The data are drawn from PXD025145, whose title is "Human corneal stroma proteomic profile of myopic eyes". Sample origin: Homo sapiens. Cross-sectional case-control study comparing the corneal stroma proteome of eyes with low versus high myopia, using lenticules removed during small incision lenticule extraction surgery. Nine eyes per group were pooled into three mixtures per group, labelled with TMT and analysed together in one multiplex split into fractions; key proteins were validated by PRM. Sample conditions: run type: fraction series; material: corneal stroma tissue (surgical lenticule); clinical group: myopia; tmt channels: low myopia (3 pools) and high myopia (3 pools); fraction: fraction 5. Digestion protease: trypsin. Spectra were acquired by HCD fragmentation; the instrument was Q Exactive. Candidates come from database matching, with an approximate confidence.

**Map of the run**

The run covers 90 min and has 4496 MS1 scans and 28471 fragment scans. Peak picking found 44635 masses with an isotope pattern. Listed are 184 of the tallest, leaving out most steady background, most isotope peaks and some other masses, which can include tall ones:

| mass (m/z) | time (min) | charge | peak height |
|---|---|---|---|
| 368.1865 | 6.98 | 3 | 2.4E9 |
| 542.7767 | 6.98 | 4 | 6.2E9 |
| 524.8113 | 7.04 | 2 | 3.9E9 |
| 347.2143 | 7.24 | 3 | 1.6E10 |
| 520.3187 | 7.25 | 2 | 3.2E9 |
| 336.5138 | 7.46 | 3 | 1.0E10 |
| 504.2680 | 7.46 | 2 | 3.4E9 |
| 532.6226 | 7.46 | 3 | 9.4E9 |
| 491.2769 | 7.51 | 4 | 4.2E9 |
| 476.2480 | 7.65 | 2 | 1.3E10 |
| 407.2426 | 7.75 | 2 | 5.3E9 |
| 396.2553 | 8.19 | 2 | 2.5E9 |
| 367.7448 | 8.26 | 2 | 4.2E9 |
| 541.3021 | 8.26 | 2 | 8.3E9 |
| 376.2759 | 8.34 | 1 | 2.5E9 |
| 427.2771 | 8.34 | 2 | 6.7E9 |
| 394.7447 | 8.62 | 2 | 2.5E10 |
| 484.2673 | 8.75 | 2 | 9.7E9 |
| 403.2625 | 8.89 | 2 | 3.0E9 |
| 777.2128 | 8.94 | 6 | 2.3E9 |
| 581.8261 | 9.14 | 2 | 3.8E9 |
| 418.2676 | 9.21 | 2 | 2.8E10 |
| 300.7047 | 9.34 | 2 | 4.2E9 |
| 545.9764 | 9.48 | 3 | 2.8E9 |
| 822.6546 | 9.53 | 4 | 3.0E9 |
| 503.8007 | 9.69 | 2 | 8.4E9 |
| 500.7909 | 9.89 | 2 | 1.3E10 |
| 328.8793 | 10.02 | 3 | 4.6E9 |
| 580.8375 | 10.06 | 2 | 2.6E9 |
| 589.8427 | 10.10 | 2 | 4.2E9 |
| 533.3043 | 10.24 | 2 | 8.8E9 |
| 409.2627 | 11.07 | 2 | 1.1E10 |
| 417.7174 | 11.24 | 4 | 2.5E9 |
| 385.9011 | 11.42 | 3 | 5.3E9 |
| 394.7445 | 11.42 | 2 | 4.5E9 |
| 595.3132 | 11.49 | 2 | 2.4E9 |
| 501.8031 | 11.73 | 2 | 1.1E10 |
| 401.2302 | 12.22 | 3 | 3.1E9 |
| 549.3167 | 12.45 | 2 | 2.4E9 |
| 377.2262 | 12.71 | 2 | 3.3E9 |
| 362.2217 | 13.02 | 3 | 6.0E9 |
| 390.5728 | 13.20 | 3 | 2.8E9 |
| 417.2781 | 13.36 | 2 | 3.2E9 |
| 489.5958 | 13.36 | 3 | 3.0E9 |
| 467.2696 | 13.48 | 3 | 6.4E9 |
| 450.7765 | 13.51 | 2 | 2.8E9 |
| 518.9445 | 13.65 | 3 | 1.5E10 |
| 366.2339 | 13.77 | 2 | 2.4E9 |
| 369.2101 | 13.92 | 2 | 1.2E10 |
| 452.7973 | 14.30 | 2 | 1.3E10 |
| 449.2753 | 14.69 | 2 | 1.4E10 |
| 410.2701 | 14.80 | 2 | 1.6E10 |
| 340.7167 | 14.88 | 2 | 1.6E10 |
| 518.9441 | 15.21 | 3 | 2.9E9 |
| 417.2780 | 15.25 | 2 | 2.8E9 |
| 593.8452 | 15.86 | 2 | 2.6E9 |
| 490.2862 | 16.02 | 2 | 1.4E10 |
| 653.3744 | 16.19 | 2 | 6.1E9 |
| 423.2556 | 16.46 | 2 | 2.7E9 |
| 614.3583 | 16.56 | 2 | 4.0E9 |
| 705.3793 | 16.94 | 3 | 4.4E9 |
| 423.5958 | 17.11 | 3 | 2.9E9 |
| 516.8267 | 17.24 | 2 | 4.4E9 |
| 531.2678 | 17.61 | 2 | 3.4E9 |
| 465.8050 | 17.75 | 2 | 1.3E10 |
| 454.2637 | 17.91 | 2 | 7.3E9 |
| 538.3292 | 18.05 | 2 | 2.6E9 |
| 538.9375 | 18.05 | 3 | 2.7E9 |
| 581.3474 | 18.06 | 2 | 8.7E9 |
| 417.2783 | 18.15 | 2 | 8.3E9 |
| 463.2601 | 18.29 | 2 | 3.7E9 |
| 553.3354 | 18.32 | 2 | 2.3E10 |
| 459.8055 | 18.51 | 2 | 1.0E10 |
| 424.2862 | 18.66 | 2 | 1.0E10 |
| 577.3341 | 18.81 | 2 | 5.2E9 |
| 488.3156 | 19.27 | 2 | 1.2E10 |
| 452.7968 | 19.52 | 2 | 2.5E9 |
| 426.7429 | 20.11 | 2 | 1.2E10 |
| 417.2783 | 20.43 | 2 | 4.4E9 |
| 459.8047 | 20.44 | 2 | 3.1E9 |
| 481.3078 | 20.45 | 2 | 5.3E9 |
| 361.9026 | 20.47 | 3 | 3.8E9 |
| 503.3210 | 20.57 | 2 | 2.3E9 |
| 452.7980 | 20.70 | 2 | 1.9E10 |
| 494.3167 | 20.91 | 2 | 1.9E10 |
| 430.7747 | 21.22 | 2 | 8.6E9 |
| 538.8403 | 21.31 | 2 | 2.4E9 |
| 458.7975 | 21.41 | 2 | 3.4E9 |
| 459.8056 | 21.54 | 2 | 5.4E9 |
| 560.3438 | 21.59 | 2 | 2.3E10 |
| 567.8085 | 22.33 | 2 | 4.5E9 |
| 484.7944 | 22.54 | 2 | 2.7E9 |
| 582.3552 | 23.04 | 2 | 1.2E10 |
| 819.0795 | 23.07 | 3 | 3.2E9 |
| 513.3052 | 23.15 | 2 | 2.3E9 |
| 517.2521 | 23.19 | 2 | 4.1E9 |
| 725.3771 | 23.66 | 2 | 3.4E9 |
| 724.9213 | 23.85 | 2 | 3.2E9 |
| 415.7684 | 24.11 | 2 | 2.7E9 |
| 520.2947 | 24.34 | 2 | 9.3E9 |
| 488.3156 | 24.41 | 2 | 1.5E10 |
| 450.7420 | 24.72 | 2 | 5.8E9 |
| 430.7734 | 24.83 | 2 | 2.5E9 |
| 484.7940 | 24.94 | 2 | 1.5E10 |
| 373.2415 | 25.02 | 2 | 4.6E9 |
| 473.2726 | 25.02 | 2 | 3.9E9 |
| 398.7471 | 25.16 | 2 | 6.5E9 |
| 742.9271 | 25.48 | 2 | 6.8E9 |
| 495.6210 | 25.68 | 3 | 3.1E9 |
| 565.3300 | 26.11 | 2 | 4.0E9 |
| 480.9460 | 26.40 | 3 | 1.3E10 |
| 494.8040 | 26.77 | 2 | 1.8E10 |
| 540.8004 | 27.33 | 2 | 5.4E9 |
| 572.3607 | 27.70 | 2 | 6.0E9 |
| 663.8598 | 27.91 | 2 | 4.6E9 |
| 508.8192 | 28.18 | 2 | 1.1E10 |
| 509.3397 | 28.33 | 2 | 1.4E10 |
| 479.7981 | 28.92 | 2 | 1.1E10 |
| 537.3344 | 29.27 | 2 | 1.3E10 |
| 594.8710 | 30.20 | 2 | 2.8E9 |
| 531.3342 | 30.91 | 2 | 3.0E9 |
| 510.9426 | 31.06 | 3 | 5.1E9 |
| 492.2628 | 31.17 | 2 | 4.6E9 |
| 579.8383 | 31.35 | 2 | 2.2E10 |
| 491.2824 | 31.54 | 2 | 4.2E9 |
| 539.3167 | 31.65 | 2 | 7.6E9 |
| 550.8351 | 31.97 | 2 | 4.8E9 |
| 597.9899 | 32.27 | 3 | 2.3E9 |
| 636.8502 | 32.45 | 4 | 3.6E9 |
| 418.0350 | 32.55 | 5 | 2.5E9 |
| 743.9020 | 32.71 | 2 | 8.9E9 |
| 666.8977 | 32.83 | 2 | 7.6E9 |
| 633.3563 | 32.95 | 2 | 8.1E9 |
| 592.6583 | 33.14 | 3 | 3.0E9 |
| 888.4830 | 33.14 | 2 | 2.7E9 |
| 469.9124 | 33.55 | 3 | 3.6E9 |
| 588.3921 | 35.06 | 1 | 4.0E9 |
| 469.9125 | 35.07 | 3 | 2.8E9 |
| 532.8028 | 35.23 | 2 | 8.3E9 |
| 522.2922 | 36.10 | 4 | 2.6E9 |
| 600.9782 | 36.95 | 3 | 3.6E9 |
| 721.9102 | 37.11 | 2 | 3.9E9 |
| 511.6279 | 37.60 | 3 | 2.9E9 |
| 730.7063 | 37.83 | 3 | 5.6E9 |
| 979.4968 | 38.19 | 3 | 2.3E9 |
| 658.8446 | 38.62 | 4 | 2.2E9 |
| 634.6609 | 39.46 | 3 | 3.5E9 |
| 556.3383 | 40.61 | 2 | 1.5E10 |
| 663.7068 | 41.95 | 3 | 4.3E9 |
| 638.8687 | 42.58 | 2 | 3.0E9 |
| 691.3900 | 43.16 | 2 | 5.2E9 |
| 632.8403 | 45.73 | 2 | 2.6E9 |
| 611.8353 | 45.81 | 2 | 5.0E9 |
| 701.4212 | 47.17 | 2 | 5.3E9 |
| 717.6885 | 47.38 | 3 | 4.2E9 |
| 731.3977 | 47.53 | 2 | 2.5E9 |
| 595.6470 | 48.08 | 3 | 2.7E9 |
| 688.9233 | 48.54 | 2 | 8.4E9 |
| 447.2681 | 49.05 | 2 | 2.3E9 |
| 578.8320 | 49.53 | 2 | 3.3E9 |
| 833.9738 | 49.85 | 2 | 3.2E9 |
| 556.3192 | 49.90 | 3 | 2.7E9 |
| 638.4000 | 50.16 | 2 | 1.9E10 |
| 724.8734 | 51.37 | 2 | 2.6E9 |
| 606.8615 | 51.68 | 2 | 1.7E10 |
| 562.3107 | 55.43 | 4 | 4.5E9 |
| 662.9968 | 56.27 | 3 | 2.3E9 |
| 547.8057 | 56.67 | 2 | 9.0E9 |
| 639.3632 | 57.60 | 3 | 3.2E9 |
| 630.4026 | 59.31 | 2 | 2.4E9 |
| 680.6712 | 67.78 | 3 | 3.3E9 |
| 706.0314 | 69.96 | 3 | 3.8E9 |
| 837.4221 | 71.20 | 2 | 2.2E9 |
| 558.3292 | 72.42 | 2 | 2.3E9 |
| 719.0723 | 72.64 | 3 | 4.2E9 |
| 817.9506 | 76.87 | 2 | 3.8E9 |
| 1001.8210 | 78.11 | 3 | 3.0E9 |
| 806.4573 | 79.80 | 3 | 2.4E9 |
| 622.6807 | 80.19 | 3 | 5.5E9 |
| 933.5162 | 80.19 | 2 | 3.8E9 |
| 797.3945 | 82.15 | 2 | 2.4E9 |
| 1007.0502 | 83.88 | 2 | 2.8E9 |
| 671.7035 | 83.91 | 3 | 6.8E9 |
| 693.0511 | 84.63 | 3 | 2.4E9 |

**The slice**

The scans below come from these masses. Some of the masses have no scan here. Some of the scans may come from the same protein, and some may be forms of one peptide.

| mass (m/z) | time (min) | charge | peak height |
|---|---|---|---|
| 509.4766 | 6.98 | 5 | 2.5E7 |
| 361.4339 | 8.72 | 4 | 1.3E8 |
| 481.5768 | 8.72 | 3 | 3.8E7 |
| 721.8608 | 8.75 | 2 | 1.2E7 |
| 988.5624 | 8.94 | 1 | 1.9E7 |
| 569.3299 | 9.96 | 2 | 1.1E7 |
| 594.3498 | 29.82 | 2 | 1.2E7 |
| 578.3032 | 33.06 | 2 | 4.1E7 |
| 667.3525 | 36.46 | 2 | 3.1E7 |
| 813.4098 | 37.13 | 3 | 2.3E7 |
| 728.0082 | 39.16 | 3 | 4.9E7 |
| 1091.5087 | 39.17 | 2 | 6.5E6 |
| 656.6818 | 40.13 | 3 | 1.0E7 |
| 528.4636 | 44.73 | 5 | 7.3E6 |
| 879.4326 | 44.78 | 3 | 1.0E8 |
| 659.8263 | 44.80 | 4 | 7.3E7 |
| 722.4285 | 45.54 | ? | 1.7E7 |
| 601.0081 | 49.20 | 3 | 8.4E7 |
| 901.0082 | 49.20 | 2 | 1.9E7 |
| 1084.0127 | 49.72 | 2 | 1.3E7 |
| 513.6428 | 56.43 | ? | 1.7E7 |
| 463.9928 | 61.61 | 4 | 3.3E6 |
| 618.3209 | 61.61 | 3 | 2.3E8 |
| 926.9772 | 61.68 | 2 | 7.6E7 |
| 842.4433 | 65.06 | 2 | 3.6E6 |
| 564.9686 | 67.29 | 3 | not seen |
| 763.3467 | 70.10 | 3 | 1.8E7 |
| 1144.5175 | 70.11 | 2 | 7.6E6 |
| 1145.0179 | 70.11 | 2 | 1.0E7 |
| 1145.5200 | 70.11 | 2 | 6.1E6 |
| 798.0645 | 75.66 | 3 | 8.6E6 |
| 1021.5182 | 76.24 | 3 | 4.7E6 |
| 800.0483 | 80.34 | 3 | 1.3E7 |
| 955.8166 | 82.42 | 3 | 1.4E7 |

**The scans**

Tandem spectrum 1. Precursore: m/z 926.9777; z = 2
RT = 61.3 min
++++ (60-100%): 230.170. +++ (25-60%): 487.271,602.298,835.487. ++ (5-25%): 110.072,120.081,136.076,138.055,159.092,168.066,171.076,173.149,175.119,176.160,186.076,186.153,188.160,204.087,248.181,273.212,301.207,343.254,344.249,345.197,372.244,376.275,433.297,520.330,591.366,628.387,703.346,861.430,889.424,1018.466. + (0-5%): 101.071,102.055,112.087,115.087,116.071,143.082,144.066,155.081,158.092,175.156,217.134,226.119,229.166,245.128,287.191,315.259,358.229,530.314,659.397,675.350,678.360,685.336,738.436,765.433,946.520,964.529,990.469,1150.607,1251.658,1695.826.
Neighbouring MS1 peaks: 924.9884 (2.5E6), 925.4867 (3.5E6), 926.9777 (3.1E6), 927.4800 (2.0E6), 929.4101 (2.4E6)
Ions assigned:
- y1 +K(tmt), 376.275
- y2 +G, 433.297
- y3 +S, 520.330
- y4 +A, 591.366
- y5 +F, 738.436
- y6 +P, 835.487
- y7 +E, 964.529
- y8 +W, 1150.607
- y9 +T, 1251.658
- b1 +(tmt)-A, 301.207
- b2 +A, 372.244
- b3 +D, 487.271
- b4 +D, 602.298
- b5 +T, 703.346
- b6 +W, 889.424
- b7 +E, 1018.466
- y7-H2O, 946.520
- b5-H2O, 685.336
- a1, 273.212
- a2, 344.249
- a5, 675.350
- a6, 861.430
- a7, 990.469
- int. PF-CO, 217.134
- int. PF, 245.128
- imm E, 102.055
- imm F, 120.081
- imm W, 159.092
- whole tag, 230.170
Assignment: (tmt)-AADDTWEPFASGK(tmt) - 99%
Source protein: Transthyretin (TTR, P02766)

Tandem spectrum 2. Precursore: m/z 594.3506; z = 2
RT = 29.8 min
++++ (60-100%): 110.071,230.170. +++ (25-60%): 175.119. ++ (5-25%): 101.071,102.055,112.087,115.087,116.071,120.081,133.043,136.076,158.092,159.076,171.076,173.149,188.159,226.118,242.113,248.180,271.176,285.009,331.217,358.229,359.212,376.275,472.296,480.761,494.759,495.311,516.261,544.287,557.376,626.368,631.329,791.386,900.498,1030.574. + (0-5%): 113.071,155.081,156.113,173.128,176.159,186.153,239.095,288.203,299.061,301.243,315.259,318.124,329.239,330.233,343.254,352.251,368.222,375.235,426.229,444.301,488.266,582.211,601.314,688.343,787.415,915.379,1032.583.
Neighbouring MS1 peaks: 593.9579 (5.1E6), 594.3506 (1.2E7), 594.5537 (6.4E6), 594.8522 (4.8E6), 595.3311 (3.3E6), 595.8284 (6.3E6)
Ions assigned:
- y1 +R, 175.119
- y2 +I, 288.203
- y5 +GVL, 557.376
- b1 +(tmt)-Q, 358.229
- b4 +ASN(deam), 631.329
- b5 +G, 688.343
- b6 +V, 787.415
- b7 +L, 900.498
- y1-NH3, 158.092
- y2-NH3, 271.176
- a1, 330.233
- imm Q, 101.071
- imm R-NH3, 112.087
- whole tag, 230.170
Assignment: (tmt)-QASN(deam)GVLIR - 95%
Source protein: Aminopeptidase N (ANPEP, P15144)

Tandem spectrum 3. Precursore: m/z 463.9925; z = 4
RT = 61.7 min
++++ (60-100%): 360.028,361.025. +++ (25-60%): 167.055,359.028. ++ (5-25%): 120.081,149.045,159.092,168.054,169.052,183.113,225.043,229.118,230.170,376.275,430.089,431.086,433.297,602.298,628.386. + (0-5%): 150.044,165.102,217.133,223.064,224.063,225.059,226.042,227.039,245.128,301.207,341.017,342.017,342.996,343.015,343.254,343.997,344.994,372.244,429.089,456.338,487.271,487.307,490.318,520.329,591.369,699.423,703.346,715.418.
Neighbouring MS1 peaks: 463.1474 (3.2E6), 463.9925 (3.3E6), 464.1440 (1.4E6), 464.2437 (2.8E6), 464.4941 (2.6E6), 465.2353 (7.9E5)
The same neutral mass as scan 1, in a different charge state and at about the same time. Recurring here: scan 1's b2, b3, b4, b5, y1, y2, y3 and y4.
Ions assigned:
- y1 +K(tmt), 376.275
- y2 +G, 433.297
- y3 +S, 520.329
- y4 +A, 591.369
- b1 +(tmt)-A, 301.207
- b2 +A, 372.244
- b3 +D, 487.271
- b4 +D, 602.298
- b5 +T, 703.346
- imm F, 120.081
- imm W, 159.092
- whole tag, 230.170
Assignment: (tmt)-AADDTWEPFASGK(tmt) - 90%
Source protein: Transthyretin (TTR, P02766)

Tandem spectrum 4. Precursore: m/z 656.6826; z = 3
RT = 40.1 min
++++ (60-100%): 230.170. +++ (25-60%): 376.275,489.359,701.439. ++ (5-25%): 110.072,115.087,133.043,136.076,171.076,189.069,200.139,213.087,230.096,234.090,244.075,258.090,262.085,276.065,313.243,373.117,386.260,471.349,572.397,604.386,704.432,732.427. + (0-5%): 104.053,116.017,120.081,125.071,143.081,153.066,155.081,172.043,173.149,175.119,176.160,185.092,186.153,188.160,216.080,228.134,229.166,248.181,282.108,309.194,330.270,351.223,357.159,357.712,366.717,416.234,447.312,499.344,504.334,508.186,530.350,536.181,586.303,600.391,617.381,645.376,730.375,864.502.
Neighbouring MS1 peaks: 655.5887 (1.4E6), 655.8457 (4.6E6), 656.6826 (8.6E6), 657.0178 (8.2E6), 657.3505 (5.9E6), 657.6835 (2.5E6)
Ions assigned:
- y1 +K(tmt), 376.275
- y2 +I, 489.359
- y3 +D, 604.386
- y4 +P, 701.439
- y4(2+), 351.223
- y5 +Y, 864.502
- b2 +C(cam)T, 262.085
- b4 +LK(tmt), 732.427
- b4(2+), 366.717
- y2-H2O, 471.349
- b2-H2O, 244.075
- b3-H2O, 357.159
- b4-H2O(2+), 357.712
- a1, 133.043
- a2, 234.090
- a4, 704.432
- int. PC(cam)D, 373.117
- int. PC(cam)DY, 536.181
- int. TLK(tmt), 572.397
- int. K(tmt)PC(cam)D, 730.375
- imm Y, 136.076
- whole tag, 230.170
Assignment: C(cam)TLK(tmt)PC(cam)DYPDIK(tmt) - 99%
Source protein: Complement factor H (CFH, P08603)

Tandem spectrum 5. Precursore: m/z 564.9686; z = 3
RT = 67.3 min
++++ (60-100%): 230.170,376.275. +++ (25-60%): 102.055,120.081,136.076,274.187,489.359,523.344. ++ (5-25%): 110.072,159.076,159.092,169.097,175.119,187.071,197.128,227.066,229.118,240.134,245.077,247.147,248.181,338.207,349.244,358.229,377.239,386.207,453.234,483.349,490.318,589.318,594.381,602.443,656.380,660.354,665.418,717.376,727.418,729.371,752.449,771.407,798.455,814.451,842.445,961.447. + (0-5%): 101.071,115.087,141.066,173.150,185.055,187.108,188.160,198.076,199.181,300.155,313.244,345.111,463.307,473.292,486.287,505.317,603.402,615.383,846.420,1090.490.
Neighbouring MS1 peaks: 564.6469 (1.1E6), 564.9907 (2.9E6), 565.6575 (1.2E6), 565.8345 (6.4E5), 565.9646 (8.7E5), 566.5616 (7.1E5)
Ions assigned:
- y1 +R, 175.119
- y2 +V, 274.187
- y5 +LID, 615.383
- b1 +(tmt)-Q, 358.229
- b2 +Q, 486.287
- b4 +QD, 729.371
- imm Q, 101.071
- imm Y, 136.076
- imm W, 159.092
- whole tag, 230.170
Assignment: (tmt)-QQQDYWLIDVR - 90%
Source protein: Aminopeptidase N (ANPEP, P15144)

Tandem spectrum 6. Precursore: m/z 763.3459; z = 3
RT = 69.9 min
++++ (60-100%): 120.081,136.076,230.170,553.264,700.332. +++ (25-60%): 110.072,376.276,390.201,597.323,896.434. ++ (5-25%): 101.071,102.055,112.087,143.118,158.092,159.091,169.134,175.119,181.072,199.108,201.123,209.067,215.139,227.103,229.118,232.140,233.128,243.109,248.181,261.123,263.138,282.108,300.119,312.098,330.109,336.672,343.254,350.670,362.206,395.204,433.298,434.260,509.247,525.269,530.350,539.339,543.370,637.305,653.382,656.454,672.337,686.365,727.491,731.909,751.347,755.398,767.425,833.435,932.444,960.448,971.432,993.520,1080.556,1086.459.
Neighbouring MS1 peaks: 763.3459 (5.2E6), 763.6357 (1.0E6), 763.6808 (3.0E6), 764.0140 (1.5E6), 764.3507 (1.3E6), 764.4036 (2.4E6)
Ions assigned:
- y1 +R, 175.119
- y2 +G, 232.140
- y3 +Y, 395.204
- y4 +N, 509.247
- y5 +Q, 637.305
- y6 +N, 751.347
- y8 +GY, 971.432
- y9 +N(deam), 1086.459
- b1 +(tmt)-C(cam), 390.201
- b2 +Y, 553.264
- b3 +F, 700.332
- b5 +PY, 960.448
- y1-NH3, 158.092
- a1, 362.206
- a2, 525.269
- a3, 672.337
- int. PY-CO, 233.128
- int. NQ, 243.109
- int. PY, 261.123
- imm Q, 101.071
- imm E, 102.055
- imm R-NH3, 112.087
- imm F, 120.081
- imm Y, 136.076
- whole tag, 230.170
Assignment: (tmt)-C(cam)YFPYLEN(deam)GYNQNYGR - 90%
Source protein: Complement factor H (CFH, P08603) (or a close relative)

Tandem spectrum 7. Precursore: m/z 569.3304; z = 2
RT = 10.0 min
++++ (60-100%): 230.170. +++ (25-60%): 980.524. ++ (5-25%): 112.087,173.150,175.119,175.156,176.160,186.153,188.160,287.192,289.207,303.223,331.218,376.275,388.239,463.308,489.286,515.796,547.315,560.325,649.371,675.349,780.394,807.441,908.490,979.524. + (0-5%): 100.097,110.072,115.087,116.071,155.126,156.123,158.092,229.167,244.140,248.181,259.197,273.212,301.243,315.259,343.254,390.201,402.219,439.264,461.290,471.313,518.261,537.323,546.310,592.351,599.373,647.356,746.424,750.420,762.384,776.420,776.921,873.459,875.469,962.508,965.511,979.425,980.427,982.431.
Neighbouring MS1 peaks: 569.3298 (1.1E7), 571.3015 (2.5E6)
Ions assigned:
- y1 +K(tmt), 376.275
- y2 +S, 463.308
- y3 +E, 592.351
- y4 +G, 649.371
- y5 +T, 750.420
- y6 +G, 807.441
- b1 +(tmt)-T, 331.218
- b2 +G, 388.239
- b3 +T, 489.286
- b4 +G, 546.310
- b5 +E, 675.349
- b6 +S, 762.384
- a1, 303.223
- a3, 461.290
- a5, 647.356
- precursor-H2O(2+), 560.325
- whole tag, 230.170
Assignment: (tmt)-TGTGESK(tmt) - 99%
Source protein: Transthyretin (TTR, P02766)

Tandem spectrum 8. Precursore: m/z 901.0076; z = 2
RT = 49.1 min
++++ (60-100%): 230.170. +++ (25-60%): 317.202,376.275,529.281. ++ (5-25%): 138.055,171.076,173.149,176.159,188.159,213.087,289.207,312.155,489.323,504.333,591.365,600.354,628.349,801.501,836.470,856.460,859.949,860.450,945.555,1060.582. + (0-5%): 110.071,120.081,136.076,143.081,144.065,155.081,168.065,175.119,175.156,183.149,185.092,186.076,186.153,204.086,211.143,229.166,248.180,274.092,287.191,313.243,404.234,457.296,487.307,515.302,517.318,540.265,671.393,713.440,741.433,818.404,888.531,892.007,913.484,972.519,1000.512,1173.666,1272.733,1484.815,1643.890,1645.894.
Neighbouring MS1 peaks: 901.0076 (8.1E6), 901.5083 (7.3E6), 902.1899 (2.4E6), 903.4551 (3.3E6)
Ions assigned:
- y1 +K(tmt), 376.275
- y2 +Q, 504.333
- y3 +S, 591.365
- y5 +PI, 801.501
- y6 +S, 888.531
- y7 +G, 945.555
- y8 +N(deam), 1060.582
- y9 +I, 1173.666
- y10 +V, 1272.733
- y12 +PD, 1484.815
- b1 +(tmt)-S, 317.202
- b3 +PD, 529.281
- b4 +V, 628.349
- b5 +I, 741.433
- b6 +N(deam), 856.460
- b7 +G, 913.484
- b8 +S, 1000.512
- y2-NH3, 487.307
- a1, 289.207
- a4, 600.354
- a5, 713.440
- a8, 972.519
- precursor-H2O(2+), 892.007
- int. PI-CO, 183.149
- int. SP, 185.092
- int. PI, 211.143
- int. PD, 213.087
- int. PDV, 312.155
- int. PDVIN(deam), 540.265
- whole tag, 230.170
Assignment: (tmt)-SPDVIN(deam)GSPISQK(tmt) - 99%
Source protein: Complement factor H (CFH, P08603)

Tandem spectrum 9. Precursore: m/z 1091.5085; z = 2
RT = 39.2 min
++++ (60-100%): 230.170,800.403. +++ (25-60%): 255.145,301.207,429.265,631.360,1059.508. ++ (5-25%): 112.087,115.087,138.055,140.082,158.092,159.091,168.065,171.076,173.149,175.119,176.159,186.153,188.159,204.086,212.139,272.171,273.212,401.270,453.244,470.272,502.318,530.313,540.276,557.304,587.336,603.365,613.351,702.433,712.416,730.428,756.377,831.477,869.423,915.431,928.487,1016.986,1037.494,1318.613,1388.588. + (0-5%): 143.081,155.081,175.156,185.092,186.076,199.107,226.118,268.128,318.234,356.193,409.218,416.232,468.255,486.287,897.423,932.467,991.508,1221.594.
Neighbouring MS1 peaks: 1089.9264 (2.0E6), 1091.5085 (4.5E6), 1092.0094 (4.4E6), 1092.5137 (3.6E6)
Ions assigned:
- y1 +R, 175.119
- y2 +P, 272.171
- y4 +PT, 470.272
- y5 +S, 557.304
- y7 +GW, 800.403
- y8 +N(deam), 915.431
- b1 +(tmt)-A, 301.207
- b2 +Q, 429.265
- b3 +T, 530.313
- b4 +T, 631.360
- b5 +V, 730.428
- b6 +T, 831.477
- b7 +C(cam), 991.508
- y1-NH3, 158.092
- y2-NH3, 255.145
- y3-NH3, 356.193
- y4-NH3, 453.244
- y5-NH3, 540.276
- y8-H2O, 897.423
- y12-CH4SO, 1388.588
- b4-H2O, 613.351
- b5-H2O, 712.416
- b10-CH4SO, 1318.613
- a1, 273.212
- a2, 401.270
- a3, 502.318
- a4, 603.365
- a5, 702.433
- precursor-CH4SO(2+), 1059.508
- int. SP, 185.092
- int. PT, 199.107
- imm R-NH3, 112.087
- imm W, 159.091
- whole tag, 230.170
Assignment: (tmt)-AQTTVTC(cam)M(ox)EN(deam)GWSPTPR - 90%
Source protein: Complement factor H (CFH, P08603)

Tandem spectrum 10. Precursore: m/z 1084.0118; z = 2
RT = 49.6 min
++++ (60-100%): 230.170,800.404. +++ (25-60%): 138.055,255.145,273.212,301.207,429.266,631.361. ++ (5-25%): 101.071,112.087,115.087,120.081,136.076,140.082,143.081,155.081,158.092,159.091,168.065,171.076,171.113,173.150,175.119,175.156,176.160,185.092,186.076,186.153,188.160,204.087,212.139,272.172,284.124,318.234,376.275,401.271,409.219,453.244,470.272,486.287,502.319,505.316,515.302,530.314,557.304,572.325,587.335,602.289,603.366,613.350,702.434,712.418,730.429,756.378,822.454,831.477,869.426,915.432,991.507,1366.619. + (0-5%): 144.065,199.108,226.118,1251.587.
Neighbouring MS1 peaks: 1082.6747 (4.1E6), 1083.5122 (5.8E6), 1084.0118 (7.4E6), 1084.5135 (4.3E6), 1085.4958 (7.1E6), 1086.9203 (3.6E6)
Ions assigned:
- y1 +R, 175.119
- y2 +P, 272.172
- y4 +PT, 470.272
- y5 +S, 557.304
- y7 +GW, 800.404
- y8 +N(deam), 915.432
- b1 +(tmt)-A, 301.207
- b2 +Q, 429.266
- b3 +T, 530.314
- b4 +T, 631.361
- b5 +V, 730.429
- b6 +T, 831.477
- b7 +C(cam), 991.507
- b9 +ME, 1251.587
- b10 +N(deam), 1366.619
- y1-NH3, 158.092
- y2-NH3, 255.145
- y4-NH3, 453.244
- b4-H2O, 613.350
- b5-H2O, 712.418
- a1, 273.212
- a2, 401.271
- a3, 502.319
- a4, 603.366
- a5, 702.434
- int. PT-CO, 171.113
- int. SP, 185.092
- int. PT, 199.108
- imm Q, 101.071
- imm R-NH3, 112.087
- imm W, 159.091
- whole tag, 230.170
Assignment: (tmt)-AQTTVTC(cam)MEN(deam)GWSPTPR selected as M+1 - 90%
Source protein: Complement factor H (CFH, P08603)

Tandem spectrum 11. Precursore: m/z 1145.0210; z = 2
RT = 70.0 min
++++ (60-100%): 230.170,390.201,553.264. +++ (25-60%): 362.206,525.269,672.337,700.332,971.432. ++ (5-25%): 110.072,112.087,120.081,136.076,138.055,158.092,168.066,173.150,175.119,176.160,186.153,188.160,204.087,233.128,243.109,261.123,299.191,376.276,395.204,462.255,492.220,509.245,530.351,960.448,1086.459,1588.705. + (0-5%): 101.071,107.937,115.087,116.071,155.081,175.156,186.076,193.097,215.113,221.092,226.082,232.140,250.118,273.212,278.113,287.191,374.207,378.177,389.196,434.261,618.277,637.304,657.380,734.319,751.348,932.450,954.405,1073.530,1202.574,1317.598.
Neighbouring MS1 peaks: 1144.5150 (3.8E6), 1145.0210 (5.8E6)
Ions assigned:
- y1 +R, 175.119
- y2 +G, 232.140
- y3 +Y, 395.204
- y4 +N, 509.245
- y5 +Q, 637.304
- y6 +N, 751.348
- y8 +GY, 971.432
- y9 +N(deam), 1086.459
- y13, 1588.705
- b1 +(tmt)-C(cam), 390.201
- b2 +Y, 553.264
- b3 +F, 700.332
- b5 +PY, 960.448
- b6 +L, 1073.530
- b7 +E, 1202.574
- b8 +N(deam), 1317.598
- y1-NH3, 158.092
- y2-NH3, 215.113
- y3-NH3, 378.177
- y4-NH3, 492.220
- y6-NH3, 734.319
- y8-NH3, 954.405
- a1, 362.206
- a2, 525.269
- a3, 672.337
- a5, 932.450
- int. GY-CO, 193.097
- int. GY, 221.092
- int. PY-CO, 233.128
- int. NQ, 243.109
- int. YN-CO, 250.118
- int. PY, 261.123
- int. YN, 278.113
- int. PYL, 374.207
- int. PYLEN(deam), 618.277
- imm Q, 101.071
- imm R-NH3, 112.087
- imm F, 120.081
- imm Y, 136.076
- whole tag, 230.170
Assignment: (tmt)-C(cam)YFPYLEN(deam)GYNQNYGR selected as M+1 - 90%
Source protein: Complement factor H (CFH, P08603) (or a close relative)

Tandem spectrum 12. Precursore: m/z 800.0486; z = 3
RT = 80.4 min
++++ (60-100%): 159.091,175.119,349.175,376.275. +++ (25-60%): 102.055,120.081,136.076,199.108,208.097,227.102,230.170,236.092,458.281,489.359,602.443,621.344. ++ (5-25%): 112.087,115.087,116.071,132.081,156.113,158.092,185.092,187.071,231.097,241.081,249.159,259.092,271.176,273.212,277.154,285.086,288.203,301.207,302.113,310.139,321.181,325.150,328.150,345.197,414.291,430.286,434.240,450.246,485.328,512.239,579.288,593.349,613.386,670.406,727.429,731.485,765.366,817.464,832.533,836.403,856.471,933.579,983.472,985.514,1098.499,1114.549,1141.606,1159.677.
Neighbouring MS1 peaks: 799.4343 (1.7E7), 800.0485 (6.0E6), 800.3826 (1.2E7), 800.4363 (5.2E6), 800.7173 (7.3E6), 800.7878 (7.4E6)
Ions assigned:
- y1 +R, 175.119
- y3 +QF, 450.246
- y4 +E, 579.288
- y5 +W, 765.366
- y6 +A, 836.403
- y7 +F, 983.472
- y8 +D, 1098.499
- b1 +(tmt)-A, 301.207
- b2 +I, 414.291
- b3 +A, 485.328
- b4 +Q, 613.386
- b5 +G, 670.406
- b6 +G, 727.429
- b7 +E, 856.471
- b8 +E, 985.514
- b9 +E, 1114.549
- y1-NH3, 158.092
- a1, 273.212
- imm E, 102.055
- imm R-NH3, 112.087
- imm F, 120.081
- imm W, 159.091
- whole tag, 230.170
Assignment: (tmt)-AIAQGGEEEWDFAWEQFR - 99%
Source protein: Aminopeptidase N (ANPEP, P15144)

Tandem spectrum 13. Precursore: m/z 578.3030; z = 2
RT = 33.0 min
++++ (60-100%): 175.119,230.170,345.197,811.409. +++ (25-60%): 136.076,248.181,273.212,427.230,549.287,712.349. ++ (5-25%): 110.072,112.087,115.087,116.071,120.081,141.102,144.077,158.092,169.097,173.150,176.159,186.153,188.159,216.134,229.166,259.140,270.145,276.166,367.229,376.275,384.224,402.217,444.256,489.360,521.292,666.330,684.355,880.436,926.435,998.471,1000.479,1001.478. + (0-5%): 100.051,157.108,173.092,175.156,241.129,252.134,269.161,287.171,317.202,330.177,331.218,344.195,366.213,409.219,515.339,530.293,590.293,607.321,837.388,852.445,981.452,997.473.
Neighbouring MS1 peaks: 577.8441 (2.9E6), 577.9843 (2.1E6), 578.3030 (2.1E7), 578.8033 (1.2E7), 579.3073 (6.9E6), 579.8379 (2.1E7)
Ions assigned:
- y1 +R, 175.119
- y2 +T, 276.166
- y4 +PA, 444.256
- y5 +Y, 607.321
- y7 +GF, 811.409
- b1 +(tmt)-N(deam), 345.197
- b2 +G, 402.217
- b3 +F, 549.287
- b4 +Y, 712.349
- b6 +PA, 880.436
- y1-H2O, 157.108
- y1-NH3, 158.092
- y2-NH3, 259.140
- y3-NH3, 330.177
- y4-NH3, 427.230
- y5-NH3, 590.293
- a1, 317.202
- a3, 521.292
- a4, 684.355
- a6, 852.445
- int. PA-CO, 141.102
- int. PA, 169.097
- int. AT, 173.092
- int. PAT-H2O, 252.134
- int. PAT, 270.145
- imm R-NH3, 112.087
- imm F, 120.081
- imm Y, 136.076
- whole tag, 230.170
Assignment: (tmt)-N(deam)GFYPATR - 99%
Source protein: Complement factor H (CFH, P08603)

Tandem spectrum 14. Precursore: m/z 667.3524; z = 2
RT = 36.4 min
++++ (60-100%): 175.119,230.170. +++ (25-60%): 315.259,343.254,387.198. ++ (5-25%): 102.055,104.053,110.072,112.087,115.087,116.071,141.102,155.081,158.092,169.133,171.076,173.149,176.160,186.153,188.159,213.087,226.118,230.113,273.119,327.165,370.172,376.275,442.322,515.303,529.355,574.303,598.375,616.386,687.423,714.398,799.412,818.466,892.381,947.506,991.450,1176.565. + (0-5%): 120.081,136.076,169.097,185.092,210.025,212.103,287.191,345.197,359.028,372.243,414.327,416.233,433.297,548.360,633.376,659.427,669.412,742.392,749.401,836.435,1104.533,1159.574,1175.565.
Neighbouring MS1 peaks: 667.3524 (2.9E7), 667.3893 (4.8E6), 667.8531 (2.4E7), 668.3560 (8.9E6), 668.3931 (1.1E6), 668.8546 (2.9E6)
Ions assigned:
- y1 +R, 175.119
- y3 +PD, 387.198
- y8, 892.381
- y9 +V, 991.450
- b1 +(tmt)-I, 343.254
- b2 +V, 442.322
- b3 +S, 529.355
- b4 +S, 616.386
- b5 +A, 687.423
- b6 +M, 818.466
- b7 +E, 947.506
- y1-NH3, 158.092
- y2-NH3, 273.119
- y3-NH3, 370.172
- b4-H2O, 598.375
- b5-H2O, 669.412
- a1, 315.259
- a2, 414.327
- a5, 659.427
- int. PD-CO, 185.092
- int. PD, 213.087
- imm E, 102.055
- imm M, 104.053
- imm R-NH3, 112.087
- whole tag, 230.170
Assignment: (tmt)-IVSSAMEPDR - 99%
Source protein: Complement factor H (CFH, P08603)

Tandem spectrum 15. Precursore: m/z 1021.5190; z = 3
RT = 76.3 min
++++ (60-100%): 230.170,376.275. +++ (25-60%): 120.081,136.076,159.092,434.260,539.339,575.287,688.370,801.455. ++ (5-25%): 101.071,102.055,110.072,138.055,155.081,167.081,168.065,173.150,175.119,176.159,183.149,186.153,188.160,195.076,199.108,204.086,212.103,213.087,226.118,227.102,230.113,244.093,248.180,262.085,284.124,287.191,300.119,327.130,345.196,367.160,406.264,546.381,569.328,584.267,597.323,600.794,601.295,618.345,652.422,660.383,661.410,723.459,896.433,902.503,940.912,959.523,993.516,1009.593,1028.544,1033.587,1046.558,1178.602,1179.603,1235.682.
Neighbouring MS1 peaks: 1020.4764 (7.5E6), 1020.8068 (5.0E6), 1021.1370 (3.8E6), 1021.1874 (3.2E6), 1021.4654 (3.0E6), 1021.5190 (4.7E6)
Ions assigned:
- y1 +K(tmt), 376.275
- y2 +Y, 539.339
- y3 +I, 652.422
- y4 +A, 723.459
- y7 +GTQ, 1009.593
- y9 +PE, 1235.682
- y9(2+), 618.345
- b1 +(tmt)-N(deam), 345.196
- b3 +TE, 575.287
- b4 +I, 688.370
- b5 +L, 801.455
- b6 +T, 902.503
- b7 +G, 959.523
- b8 +S, 1046.558
- b8-H2O, 1028.544
- int. PE-CO, 199.108
- int. QT-H2O, 212.103
- int. PE, 227.102
- int. QT, 230.113
- int. DQ, 244.093
- int. PEG, 284.124
- int. PEGTQA, 584.267
- imm Q, 101.071
- imm E, 102.055
- imm Y, 136.076
- imm W, 159.092
- whole tag, 230.170
Assignment: (tmt)-N(deam)TEILTGSWSDQTYPEGTQAIYK(tmt) selected as M+1 - 90%
Source protein: Complement factor H (CFH, P08603)

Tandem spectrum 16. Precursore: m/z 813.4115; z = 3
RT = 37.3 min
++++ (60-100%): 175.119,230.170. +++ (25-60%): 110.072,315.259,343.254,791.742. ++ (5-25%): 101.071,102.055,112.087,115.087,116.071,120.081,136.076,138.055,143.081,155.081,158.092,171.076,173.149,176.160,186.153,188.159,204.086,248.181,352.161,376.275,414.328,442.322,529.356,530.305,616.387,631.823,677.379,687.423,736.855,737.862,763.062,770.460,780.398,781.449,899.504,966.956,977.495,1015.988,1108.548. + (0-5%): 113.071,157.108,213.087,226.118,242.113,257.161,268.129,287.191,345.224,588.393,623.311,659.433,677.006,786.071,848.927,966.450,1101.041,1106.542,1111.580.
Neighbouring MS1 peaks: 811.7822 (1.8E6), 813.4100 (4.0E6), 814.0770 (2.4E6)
Ions assigned:
- y1 +R, 175.119
- y3 +AV, 345.224
- y5 +GQ, 530.305
- y6 +F, 677.379
- y8 +YH, 977.495
- y9 +E, 1106.542
- y10(2+) +R, 631.823
- y12(2+) +PD, 737.862
- b1 +(tmt)-I, 343.254
- b2 +V, 442.322
- b3 +S, 529.356
- b4 +S, 616.387
- b5 +A, 687.423
- y1-H2O, 157.108
- y1-NH3, 158.092
- y2-NH3, 257.161
- y10-NH3(2+), 623.311
- b6-CH4SO, 770.460
- b7-CH4SO, 899.504
- b9-CH4SO, 1111.580
- a1, 315.259
- a2, 414.328
- a4, 588.393
- a5, 659.433
- precursor-CH4SO(3+), 791.742
- int. PD, 213.087
- imm Q, 101.071
- imm E, 102.055
- imm H, 110.072
- imm R-NH3, 112.087
- imm F, 120.081
- imm Y, 136.076
- whole tag, 230.170
Assignment: (tmt)-IVSSAM(ox)EPDREYHFGQAVR selected as M+1 - 99%
Source protein: Complement factor H (CFH, P08603)

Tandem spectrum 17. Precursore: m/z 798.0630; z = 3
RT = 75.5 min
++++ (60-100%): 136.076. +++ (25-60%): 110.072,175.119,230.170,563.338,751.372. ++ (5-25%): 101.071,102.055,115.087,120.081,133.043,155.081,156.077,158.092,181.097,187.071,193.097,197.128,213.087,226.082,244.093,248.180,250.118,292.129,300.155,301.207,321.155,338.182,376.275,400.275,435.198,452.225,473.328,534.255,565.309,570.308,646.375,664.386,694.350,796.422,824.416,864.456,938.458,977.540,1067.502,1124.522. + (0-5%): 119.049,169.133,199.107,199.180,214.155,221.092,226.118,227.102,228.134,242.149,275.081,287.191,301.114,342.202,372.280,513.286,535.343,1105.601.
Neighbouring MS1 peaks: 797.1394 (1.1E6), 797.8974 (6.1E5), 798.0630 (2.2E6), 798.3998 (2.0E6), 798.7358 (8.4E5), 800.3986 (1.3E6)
Ions assigned:
- y1 +R, 175.119
- y2 +Y, 338.182
- y3 +N, 452.225
- y4 +I, 565.309
- y5 +E, 694.350
- y6 +G, 751.372
- y7 +L, 864.456
- y8 +L, 977.540
- y9 +Q, 1105.601
- b1 +(tmt)-A, 301.207
- b2 +V, 400.275
- b3 +Y, 563.338
- b4 +T, 664.386
- b5 +C(cam), 824.416
- b6 +N, 938.458
- b7 +E, 1067.502
- b8 +G, 1124.522
- y1-NH3, 158.092
- y2-NH3, 321.155
- y3-NH3, 435.198
- b4-H2O, 646.375
- a2, 372.280
- a3, 535.343
- a5, 796.422
- int. EG, 187.071
- int. GY-CO, 193.097
- int. QL-CO, 214.155
- int. GY, 221.092
- int. NE-H2O, 226.082
- int. IN, 228.134
- int. QL, 242.149
- int. NE, 244.093
- int. C(cam)N, 275.081
- int. YQ, 292.129
- int. LGE, 300.155
- int. NEG, 301.114
- imm Q, 101.071
- imm E, 102.055
- imm C(cam), 133.043
- imm Y, 136.076
- whole tag, 230.170
Assignment: (tmt)-AVYTC(cam)NEGYQLLGEINYR - 99%
Source protein: Complement factor H (CFH, P08603)

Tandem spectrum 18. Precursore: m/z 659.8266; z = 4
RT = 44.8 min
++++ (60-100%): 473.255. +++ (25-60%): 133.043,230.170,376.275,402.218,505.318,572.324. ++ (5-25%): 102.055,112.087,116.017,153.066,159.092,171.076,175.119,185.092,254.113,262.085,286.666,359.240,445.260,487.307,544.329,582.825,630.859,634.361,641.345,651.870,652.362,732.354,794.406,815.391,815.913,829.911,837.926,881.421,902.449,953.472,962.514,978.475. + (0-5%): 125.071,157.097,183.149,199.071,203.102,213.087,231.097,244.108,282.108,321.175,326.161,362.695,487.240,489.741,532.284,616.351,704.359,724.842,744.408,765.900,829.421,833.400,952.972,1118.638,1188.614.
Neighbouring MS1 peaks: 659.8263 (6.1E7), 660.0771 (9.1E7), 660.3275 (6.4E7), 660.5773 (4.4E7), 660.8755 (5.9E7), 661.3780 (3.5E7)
Ions assigned:
- y1 +K(tmt), 376.275
- y2 +E, 505.318
- y3 +E, 634.361
- y5 +SC(cam), 881.421
- y6 +P, 978.475
- y6(2+), 489.741
- y8 +PL, 1188.614
- y10(2+) +WR, 765.900
- y12(2+) +SG, 837.926
- y13(2+) +E, 902.449
- y14(2+) +T, 952.972
- b2 +(tmt)-GD, 402.218
- b3 +A, 473.255
- b4 +V, 572.324
- b5 +C(cam), 732.354
- b6 +T, 833.400
- b11(2+), 724.842
- b13(2+) +PL, 829.911
- y2-H2O, 487.307
- y3-H2O, 616.351
- y12-NH3(2+), 829.421
- b6-H2O, 815.391
- a3, 445.260
- a4, 544.329
- a5, 704.359
- int. PS-CO, 157.097
- int. PS, 185.092
- int. TE-CO, 203.102
- int. TE-H2O, 213.087
- int. TE, 231.097
- int. GW, 244.108
- int. C(cam)T, 262.085
- int. SGWR, 487.240
- imm E, 102.055
- imm R-NH3, 112.087
- imm C(cam), 133.043
- imm W, 159.092
- whole tag, 230.170
- y14(2+) M+1, 953.472
Assignment: (tmt)-GDAVC(cam)TESGWRPLPSC(cam)EEK(tmt) - 99%
Source protein: Complement factor H (CFH, P08603)

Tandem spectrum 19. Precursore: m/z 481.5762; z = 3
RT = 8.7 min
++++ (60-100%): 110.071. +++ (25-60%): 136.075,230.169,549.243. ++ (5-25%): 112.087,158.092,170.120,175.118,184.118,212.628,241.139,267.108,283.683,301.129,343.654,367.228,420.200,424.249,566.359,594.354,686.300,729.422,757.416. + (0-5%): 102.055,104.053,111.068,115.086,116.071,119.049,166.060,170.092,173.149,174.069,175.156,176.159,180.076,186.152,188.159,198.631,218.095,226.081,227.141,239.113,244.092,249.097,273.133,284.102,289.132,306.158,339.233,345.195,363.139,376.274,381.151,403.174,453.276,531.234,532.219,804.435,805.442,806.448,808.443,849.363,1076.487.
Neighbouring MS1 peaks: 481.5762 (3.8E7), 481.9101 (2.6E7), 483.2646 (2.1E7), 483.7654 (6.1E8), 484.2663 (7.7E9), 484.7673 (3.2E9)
Ions assigned:
- y1 +R, 175.118
- y2 +M, 306.158
- y3 +N, 420.200
- y4 +E, 549.243
- y5 +H, 686.300
- y5(2+), 343.654
- y6 +Y, 849.363
- y9 +GGL, 1076.487
- b1 +(tmt)-H, 367.228
- b1(2+), 184.118
- b2 +G, 424.249
- b2(2+), 212.628
- b3(2+) +G, 241.139
- b4 +L, 594.354
- b5 +Y, 757.416
- y1-NH3, 158.092
- y2-NH3, 289.132
- y3-NH3, 403.174
- y4-H2O, 531.234
- y4-NH3, 532.219
- a1, 339.233
- a3, 453.276
- a4, 566.359
- a5, 729.422
- int. EN-H2O, 226.081
- int. HE-CO, 239.113
- int. EN, 244.092
- int. HE-H2O, 249.097
- int. HE, 267.108
- int. YH-CO, 273.133
- int. YH, 301.129
- int. HEN-H2O, 363.139
- int. HEN, 381.151
- imm E, 102.055
- imm M, 104.053
- imm H, 110.071
- imm R-NH3, 112.087
- imm Y, 136.075
- whole tag, 230.169
Assignment: (tmt)-HGGLYHENMR - 99%
Source protein: Complement factor H (CFH, P08603)

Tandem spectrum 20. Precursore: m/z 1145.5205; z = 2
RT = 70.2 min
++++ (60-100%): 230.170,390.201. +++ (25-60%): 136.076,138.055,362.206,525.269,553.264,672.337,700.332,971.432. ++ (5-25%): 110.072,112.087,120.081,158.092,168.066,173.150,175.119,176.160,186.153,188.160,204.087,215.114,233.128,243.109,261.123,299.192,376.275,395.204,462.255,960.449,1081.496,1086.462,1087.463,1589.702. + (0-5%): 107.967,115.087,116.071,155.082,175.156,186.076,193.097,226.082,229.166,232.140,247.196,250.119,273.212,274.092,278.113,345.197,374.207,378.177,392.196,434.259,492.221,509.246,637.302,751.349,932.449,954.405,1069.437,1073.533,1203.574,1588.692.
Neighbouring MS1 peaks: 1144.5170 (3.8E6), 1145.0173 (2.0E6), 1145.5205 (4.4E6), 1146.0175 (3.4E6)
Ions assigned:
- y1 +R, 175.119
- y2 +G, 232.140
- y3 +Y, 395.204
- y4 +N, 509.246
- y5 +Q, 637.302
- y6 +N, 751.349
- y8 +GY, 971.432
- y9 +N(deam), 1086.462
- y13, 1588.692
- b1 +(tmt)-C(cam), 390.201
- b2 +Y, 553.264
- b3 +F, 700.332
- b5 +PY, 960.449
- b6 +L, 1073.533
- y1-NH3, 158.092
- y2-NH3, 215.114
- y3-NH3, 378.177
- y4-NH3, 492.221
- y8-NH3, 954.405
- y9-NH3, 1069.437
- a1, 362.206
- a2, 525.269
- a3, 672.337
- a5, 932.449
- int. PY-CO, 233.128
- int. NQ, 243.109
- int. YN-CO, 250.119
- int. PY, 261.123
- int. YN, 278.113
- int. PYL, 374.207
- imm R-NH3, 112.087
- imm F, 120.081
- imm Y, 136.076
- whole tag, 230.170
- y9 M+1, 1087.463
- y13 M+1, 1589.702
Assignment: (tmt)-C(cam)YFPYLEN(deam)GYNQNYGR selected as M+2 - 90%
Source protein: Complement factor H (CFH, P08603) (or a close relative)

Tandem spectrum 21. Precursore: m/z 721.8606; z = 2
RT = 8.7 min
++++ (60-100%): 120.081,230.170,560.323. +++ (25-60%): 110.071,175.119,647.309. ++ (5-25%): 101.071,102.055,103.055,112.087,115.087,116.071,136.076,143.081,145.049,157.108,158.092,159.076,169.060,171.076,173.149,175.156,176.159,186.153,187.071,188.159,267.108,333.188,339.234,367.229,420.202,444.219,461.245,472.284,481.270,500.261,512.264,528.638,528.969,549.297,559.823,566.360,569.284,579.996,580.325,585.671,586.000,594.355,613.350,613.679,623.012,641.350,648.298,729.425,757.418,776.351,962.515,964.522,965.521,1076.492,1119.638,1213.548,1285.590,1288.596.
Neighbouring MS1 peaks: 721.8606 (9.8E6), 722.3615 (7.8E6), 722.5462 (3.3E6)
Same neutral mass as scan 19, at another charge and at about the same time. The peaks in common include that scan's b1, b4, b5, y1, y3 and y9.
Ions assigned:
- y1 +R, 175.119
- y3 +NM, 420.202
- y9, 1076.492
- b1 +(tmt)-H, 367.229
- b3 +GG, 481.270
- b4 +L, 594.355
- b5 +Y, 757.418
- b7(2+) +HE, 512.264
- b8(2+) +N, 569.284
- y1-H2O, 157.108
- y1-NH3, 158.092
- a1, 339.234
- a4, 566.360
- a5, 729.425
- imm E, 102.055
- imm H, 110.071
- imm R-NH3, 112.087
- imm Y, 136.076
- whole tag, 230.170
Assignment: (tmt)-HGGLYHENMR - 99%
Source protein: Complement factor H (CFH, P08603)

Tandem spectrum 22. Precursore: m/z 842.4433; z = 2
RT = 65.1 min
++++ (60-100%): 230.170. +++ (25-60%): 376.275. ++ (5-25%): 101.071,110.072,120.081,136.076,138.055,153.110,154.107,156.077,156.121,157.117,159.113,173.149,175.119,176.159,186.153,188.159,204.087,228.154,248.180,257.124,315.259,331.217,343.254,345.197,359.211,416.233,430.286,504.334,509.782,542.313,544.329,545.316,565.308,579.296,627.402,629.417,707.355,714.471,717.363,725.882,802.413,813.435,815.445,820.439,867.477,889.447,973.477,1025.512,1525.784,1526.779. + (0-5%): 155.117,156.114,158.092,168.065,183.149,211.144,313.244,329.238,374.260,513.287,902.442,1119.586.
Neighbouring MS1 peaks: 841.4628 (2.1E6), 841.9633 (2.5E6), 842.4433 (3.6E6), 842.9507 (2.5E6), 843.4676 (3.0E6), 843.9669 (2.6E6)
Compared with scan 17, this peptide measures about 708.30 Da lighter. Recurring here: scan 17's y1 and y4. Moved by the same mass: that scan's b7 to 359.211 (b1 here), b8 to 416.233 (b2 here).
Ions assigned:
- y1 +R, 175.119
- y4 +INY, 565.308
- b1 +(tmt)-E, 359.211
- b2 +G, 416.233
- b3 +Y, 579.296
- b4 +Q, 707.355
- b5 +L, 820.439
- b8 +LGE, 1119.586
- y1-NH3, 158.092
- a1, 331.217
- imm Q, 101.071
- imm Y, 136.076
- whole tag, 230.170
Assignment: (tmt)-EGYQLLGEINYR - 90%
Source protein: Complement factor H (CFH, P08603)

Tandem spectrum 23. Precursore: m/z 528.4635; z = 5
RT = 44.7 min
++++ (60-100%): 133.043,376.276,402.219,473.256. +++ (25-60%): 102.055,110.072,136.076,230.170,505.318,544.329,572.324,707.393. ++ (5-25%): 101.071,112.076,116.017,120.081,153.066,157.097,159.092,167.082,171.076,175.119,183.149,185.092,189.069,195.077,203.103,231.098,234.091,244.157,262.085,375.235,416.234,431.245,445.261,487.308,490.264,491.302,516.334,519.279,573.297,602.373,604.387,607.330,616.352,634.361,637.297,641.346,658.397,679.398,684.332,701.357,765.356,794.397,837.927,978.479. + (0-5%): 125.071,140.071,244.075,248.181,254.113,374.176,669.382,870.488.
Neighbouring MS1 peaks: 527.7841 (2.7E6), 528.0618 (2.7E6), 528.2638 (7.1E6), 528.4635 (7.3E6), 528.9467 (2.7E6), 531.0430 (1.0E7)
Ions assigned:
- y1 +K(tmt), 376.276
- y2 +E, 505.318
- y3 +E, 634.361
- y4 +C(cam), 794.397
- y6 +PS, 978.479
- y12(2+), 837.927
- b2 +(tmt)-GD, 402.219
- b3 +A, 473.256
- b4 +V, 572.324
- y2-H2O, 487.308
- y2-H2O(2+), 244.157
- y3-H2O, 616.352
- a3, 445.261
- a4, 544.329
- imm E, 102.055
- imm C(cam), 133.043
- imm W, 159.092
- whole tag, 230.170
Assignment: (tmt)-GDAVC(cam)TESGWRPLPSC(cam)EEK(tmt) selected as M+2 - 99%
Source protein: Complement factor H (CFH, P08603)

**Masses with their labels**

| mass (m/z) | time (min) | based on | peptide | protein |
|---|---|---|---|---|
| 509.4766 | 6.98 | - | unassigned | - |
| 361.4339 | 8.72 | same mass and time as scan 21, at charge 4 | (tmt)-HGGLYHENMR | CFH |
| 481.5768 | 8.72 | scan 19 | (tmt)-HGGLYHENMR | CFH |
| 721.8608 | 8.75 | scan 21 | (tmt)-HGGLYHENMR | CFH |
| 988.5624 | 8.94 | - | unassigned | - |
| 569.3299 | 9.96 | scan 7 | (tmt)-TGTGESK(tmt) | TTR |
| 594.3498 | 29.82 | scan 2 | (tmt)-QASN(deam)GVLIR | ANPEP |
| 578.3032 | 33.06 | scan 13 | (tmt)-N(deam)GFYPATR | CFH |
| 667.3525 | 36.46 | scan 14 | (tmt)-IVSSAMEPDR | CFH |
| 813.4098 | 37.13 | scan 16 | (tmt)-IVSSAM(ox)EPDREYHFGQAVR selected as M+1 | CFH |
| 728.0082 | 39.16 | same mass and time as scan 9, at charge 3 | (tmt)-AQTTVTC(cam)M(ox)EN(deam)GWSPTPR | CFH |
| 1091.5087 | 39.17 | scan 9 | (tmt)-AQTTVTC(cam)M(ox)EN(deam)GWSPTPR | CFH |
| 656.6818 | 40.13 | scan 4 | C(cam)TLK(tmt)PC(cam)DYPDIK(tmt) | CFH |
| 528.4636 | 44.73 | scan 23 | (tmt)-GDAVC(cam)TESGWRPLPSC(cam)EEK(tmt) selected as M+2 | CFH |
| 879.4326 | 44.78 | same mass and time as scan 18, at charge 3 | (tmt)-GDAVC(cam)TESGWRPLPSC(cam)EEK(tmt) | CFH |
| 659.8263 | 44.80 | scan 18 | (tmt)-GDAVC(cam)TESGWRPLPSC(cam)EEK(tmt) | CFH |
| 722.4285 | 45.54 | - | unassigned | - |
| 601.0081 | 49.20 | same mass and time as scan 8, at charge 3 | (tmt)-SPDVIN(deam)GSPISQK(tmt) | CFH |
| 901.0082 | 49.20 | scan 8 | (tmt)-SPDVIN(deam)GSPISQK(tmt) | CFH |
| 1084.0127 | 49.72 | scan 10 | (tmt)-AQTTVTC(cam)MEN(deam)GWSPTPR selected as M+1 | CFH |
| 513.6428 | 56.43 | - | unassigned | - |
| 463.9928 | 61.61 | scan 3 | (tmt)-AADDTWEPFASGK(tmt) | TTR |
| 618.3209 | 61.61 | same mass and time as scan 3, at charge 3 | (tmt)-AADDTWEPFASGK(tmt) | TTR |
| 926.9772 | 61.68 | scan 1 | (tmt)-AADDTWEPFASGK(tmt) | TTR |
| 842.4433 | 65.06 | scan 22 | (tmt)-EGYQLLGEINYR | CFH |
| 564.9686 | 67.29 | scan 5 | (tmt)-QQQDYWLIDVR | ANPEP |
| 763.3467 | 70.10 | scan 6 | (tmt)-C(cam)YFPYLEN(deam)GYNQNYGR | CFH (or a close relative) |
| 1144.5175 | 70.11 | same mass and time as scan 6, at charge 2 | (tmt)-C(cam)YFPYLEN(deam)GYNQNYGR | CFH (or a close relative) |
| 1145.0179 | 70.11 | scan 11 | (tmt)-C(cam)YFPYLEN(deam)GYNQNYGR selected as M+1 | CFH (or a close relative) |
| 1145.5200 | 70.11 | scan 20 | (tmt)-C(cam)YFPYLEN(deam)GYNQNYGR selected as M+2 | CFH (or a close relative) |
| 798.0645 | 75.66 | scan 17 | (tmt)-AVYTC(cam)NEGYQLLGEINYR | CFH |
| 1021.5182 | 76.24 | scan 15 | (tmt)-N(deam)TEILTGSWSDQTYPEGTQAIYK(tmt) selected as M+1 | CFH |
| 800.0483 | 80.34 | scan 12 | (tmt)-AIAQGGEEEWDFAWEQFR | ANPEP |
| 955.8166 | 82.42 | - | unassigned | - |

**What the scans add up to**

- Scans 1, 3 and 7: 2 peptides of Transthyretin (TTR, P02766). These scans cover residues 23-29 and 56-68 of its 147 residues.
- Scans 2, 5 and 12: 3 peptides of Aminopeptidase N (ANPEP, P15144). These scans cover residues 293-301, 596-606 and 800-817 of its 967 residues.
- Scans 4, 6, 8, 9, 10, 11, 13, 14, 15, 16, 17, 18, 19, 20, 21, 22 and 23: 12 peptides of Complement factor H (CFH, P08603). These scans cover residues 29-51, 110-127, 157-175, 212-224, 247-265, 296-303, 320-341, 389-404 and 425-441 of its 1231 residues. 1 of the peptides could also come from a close relative.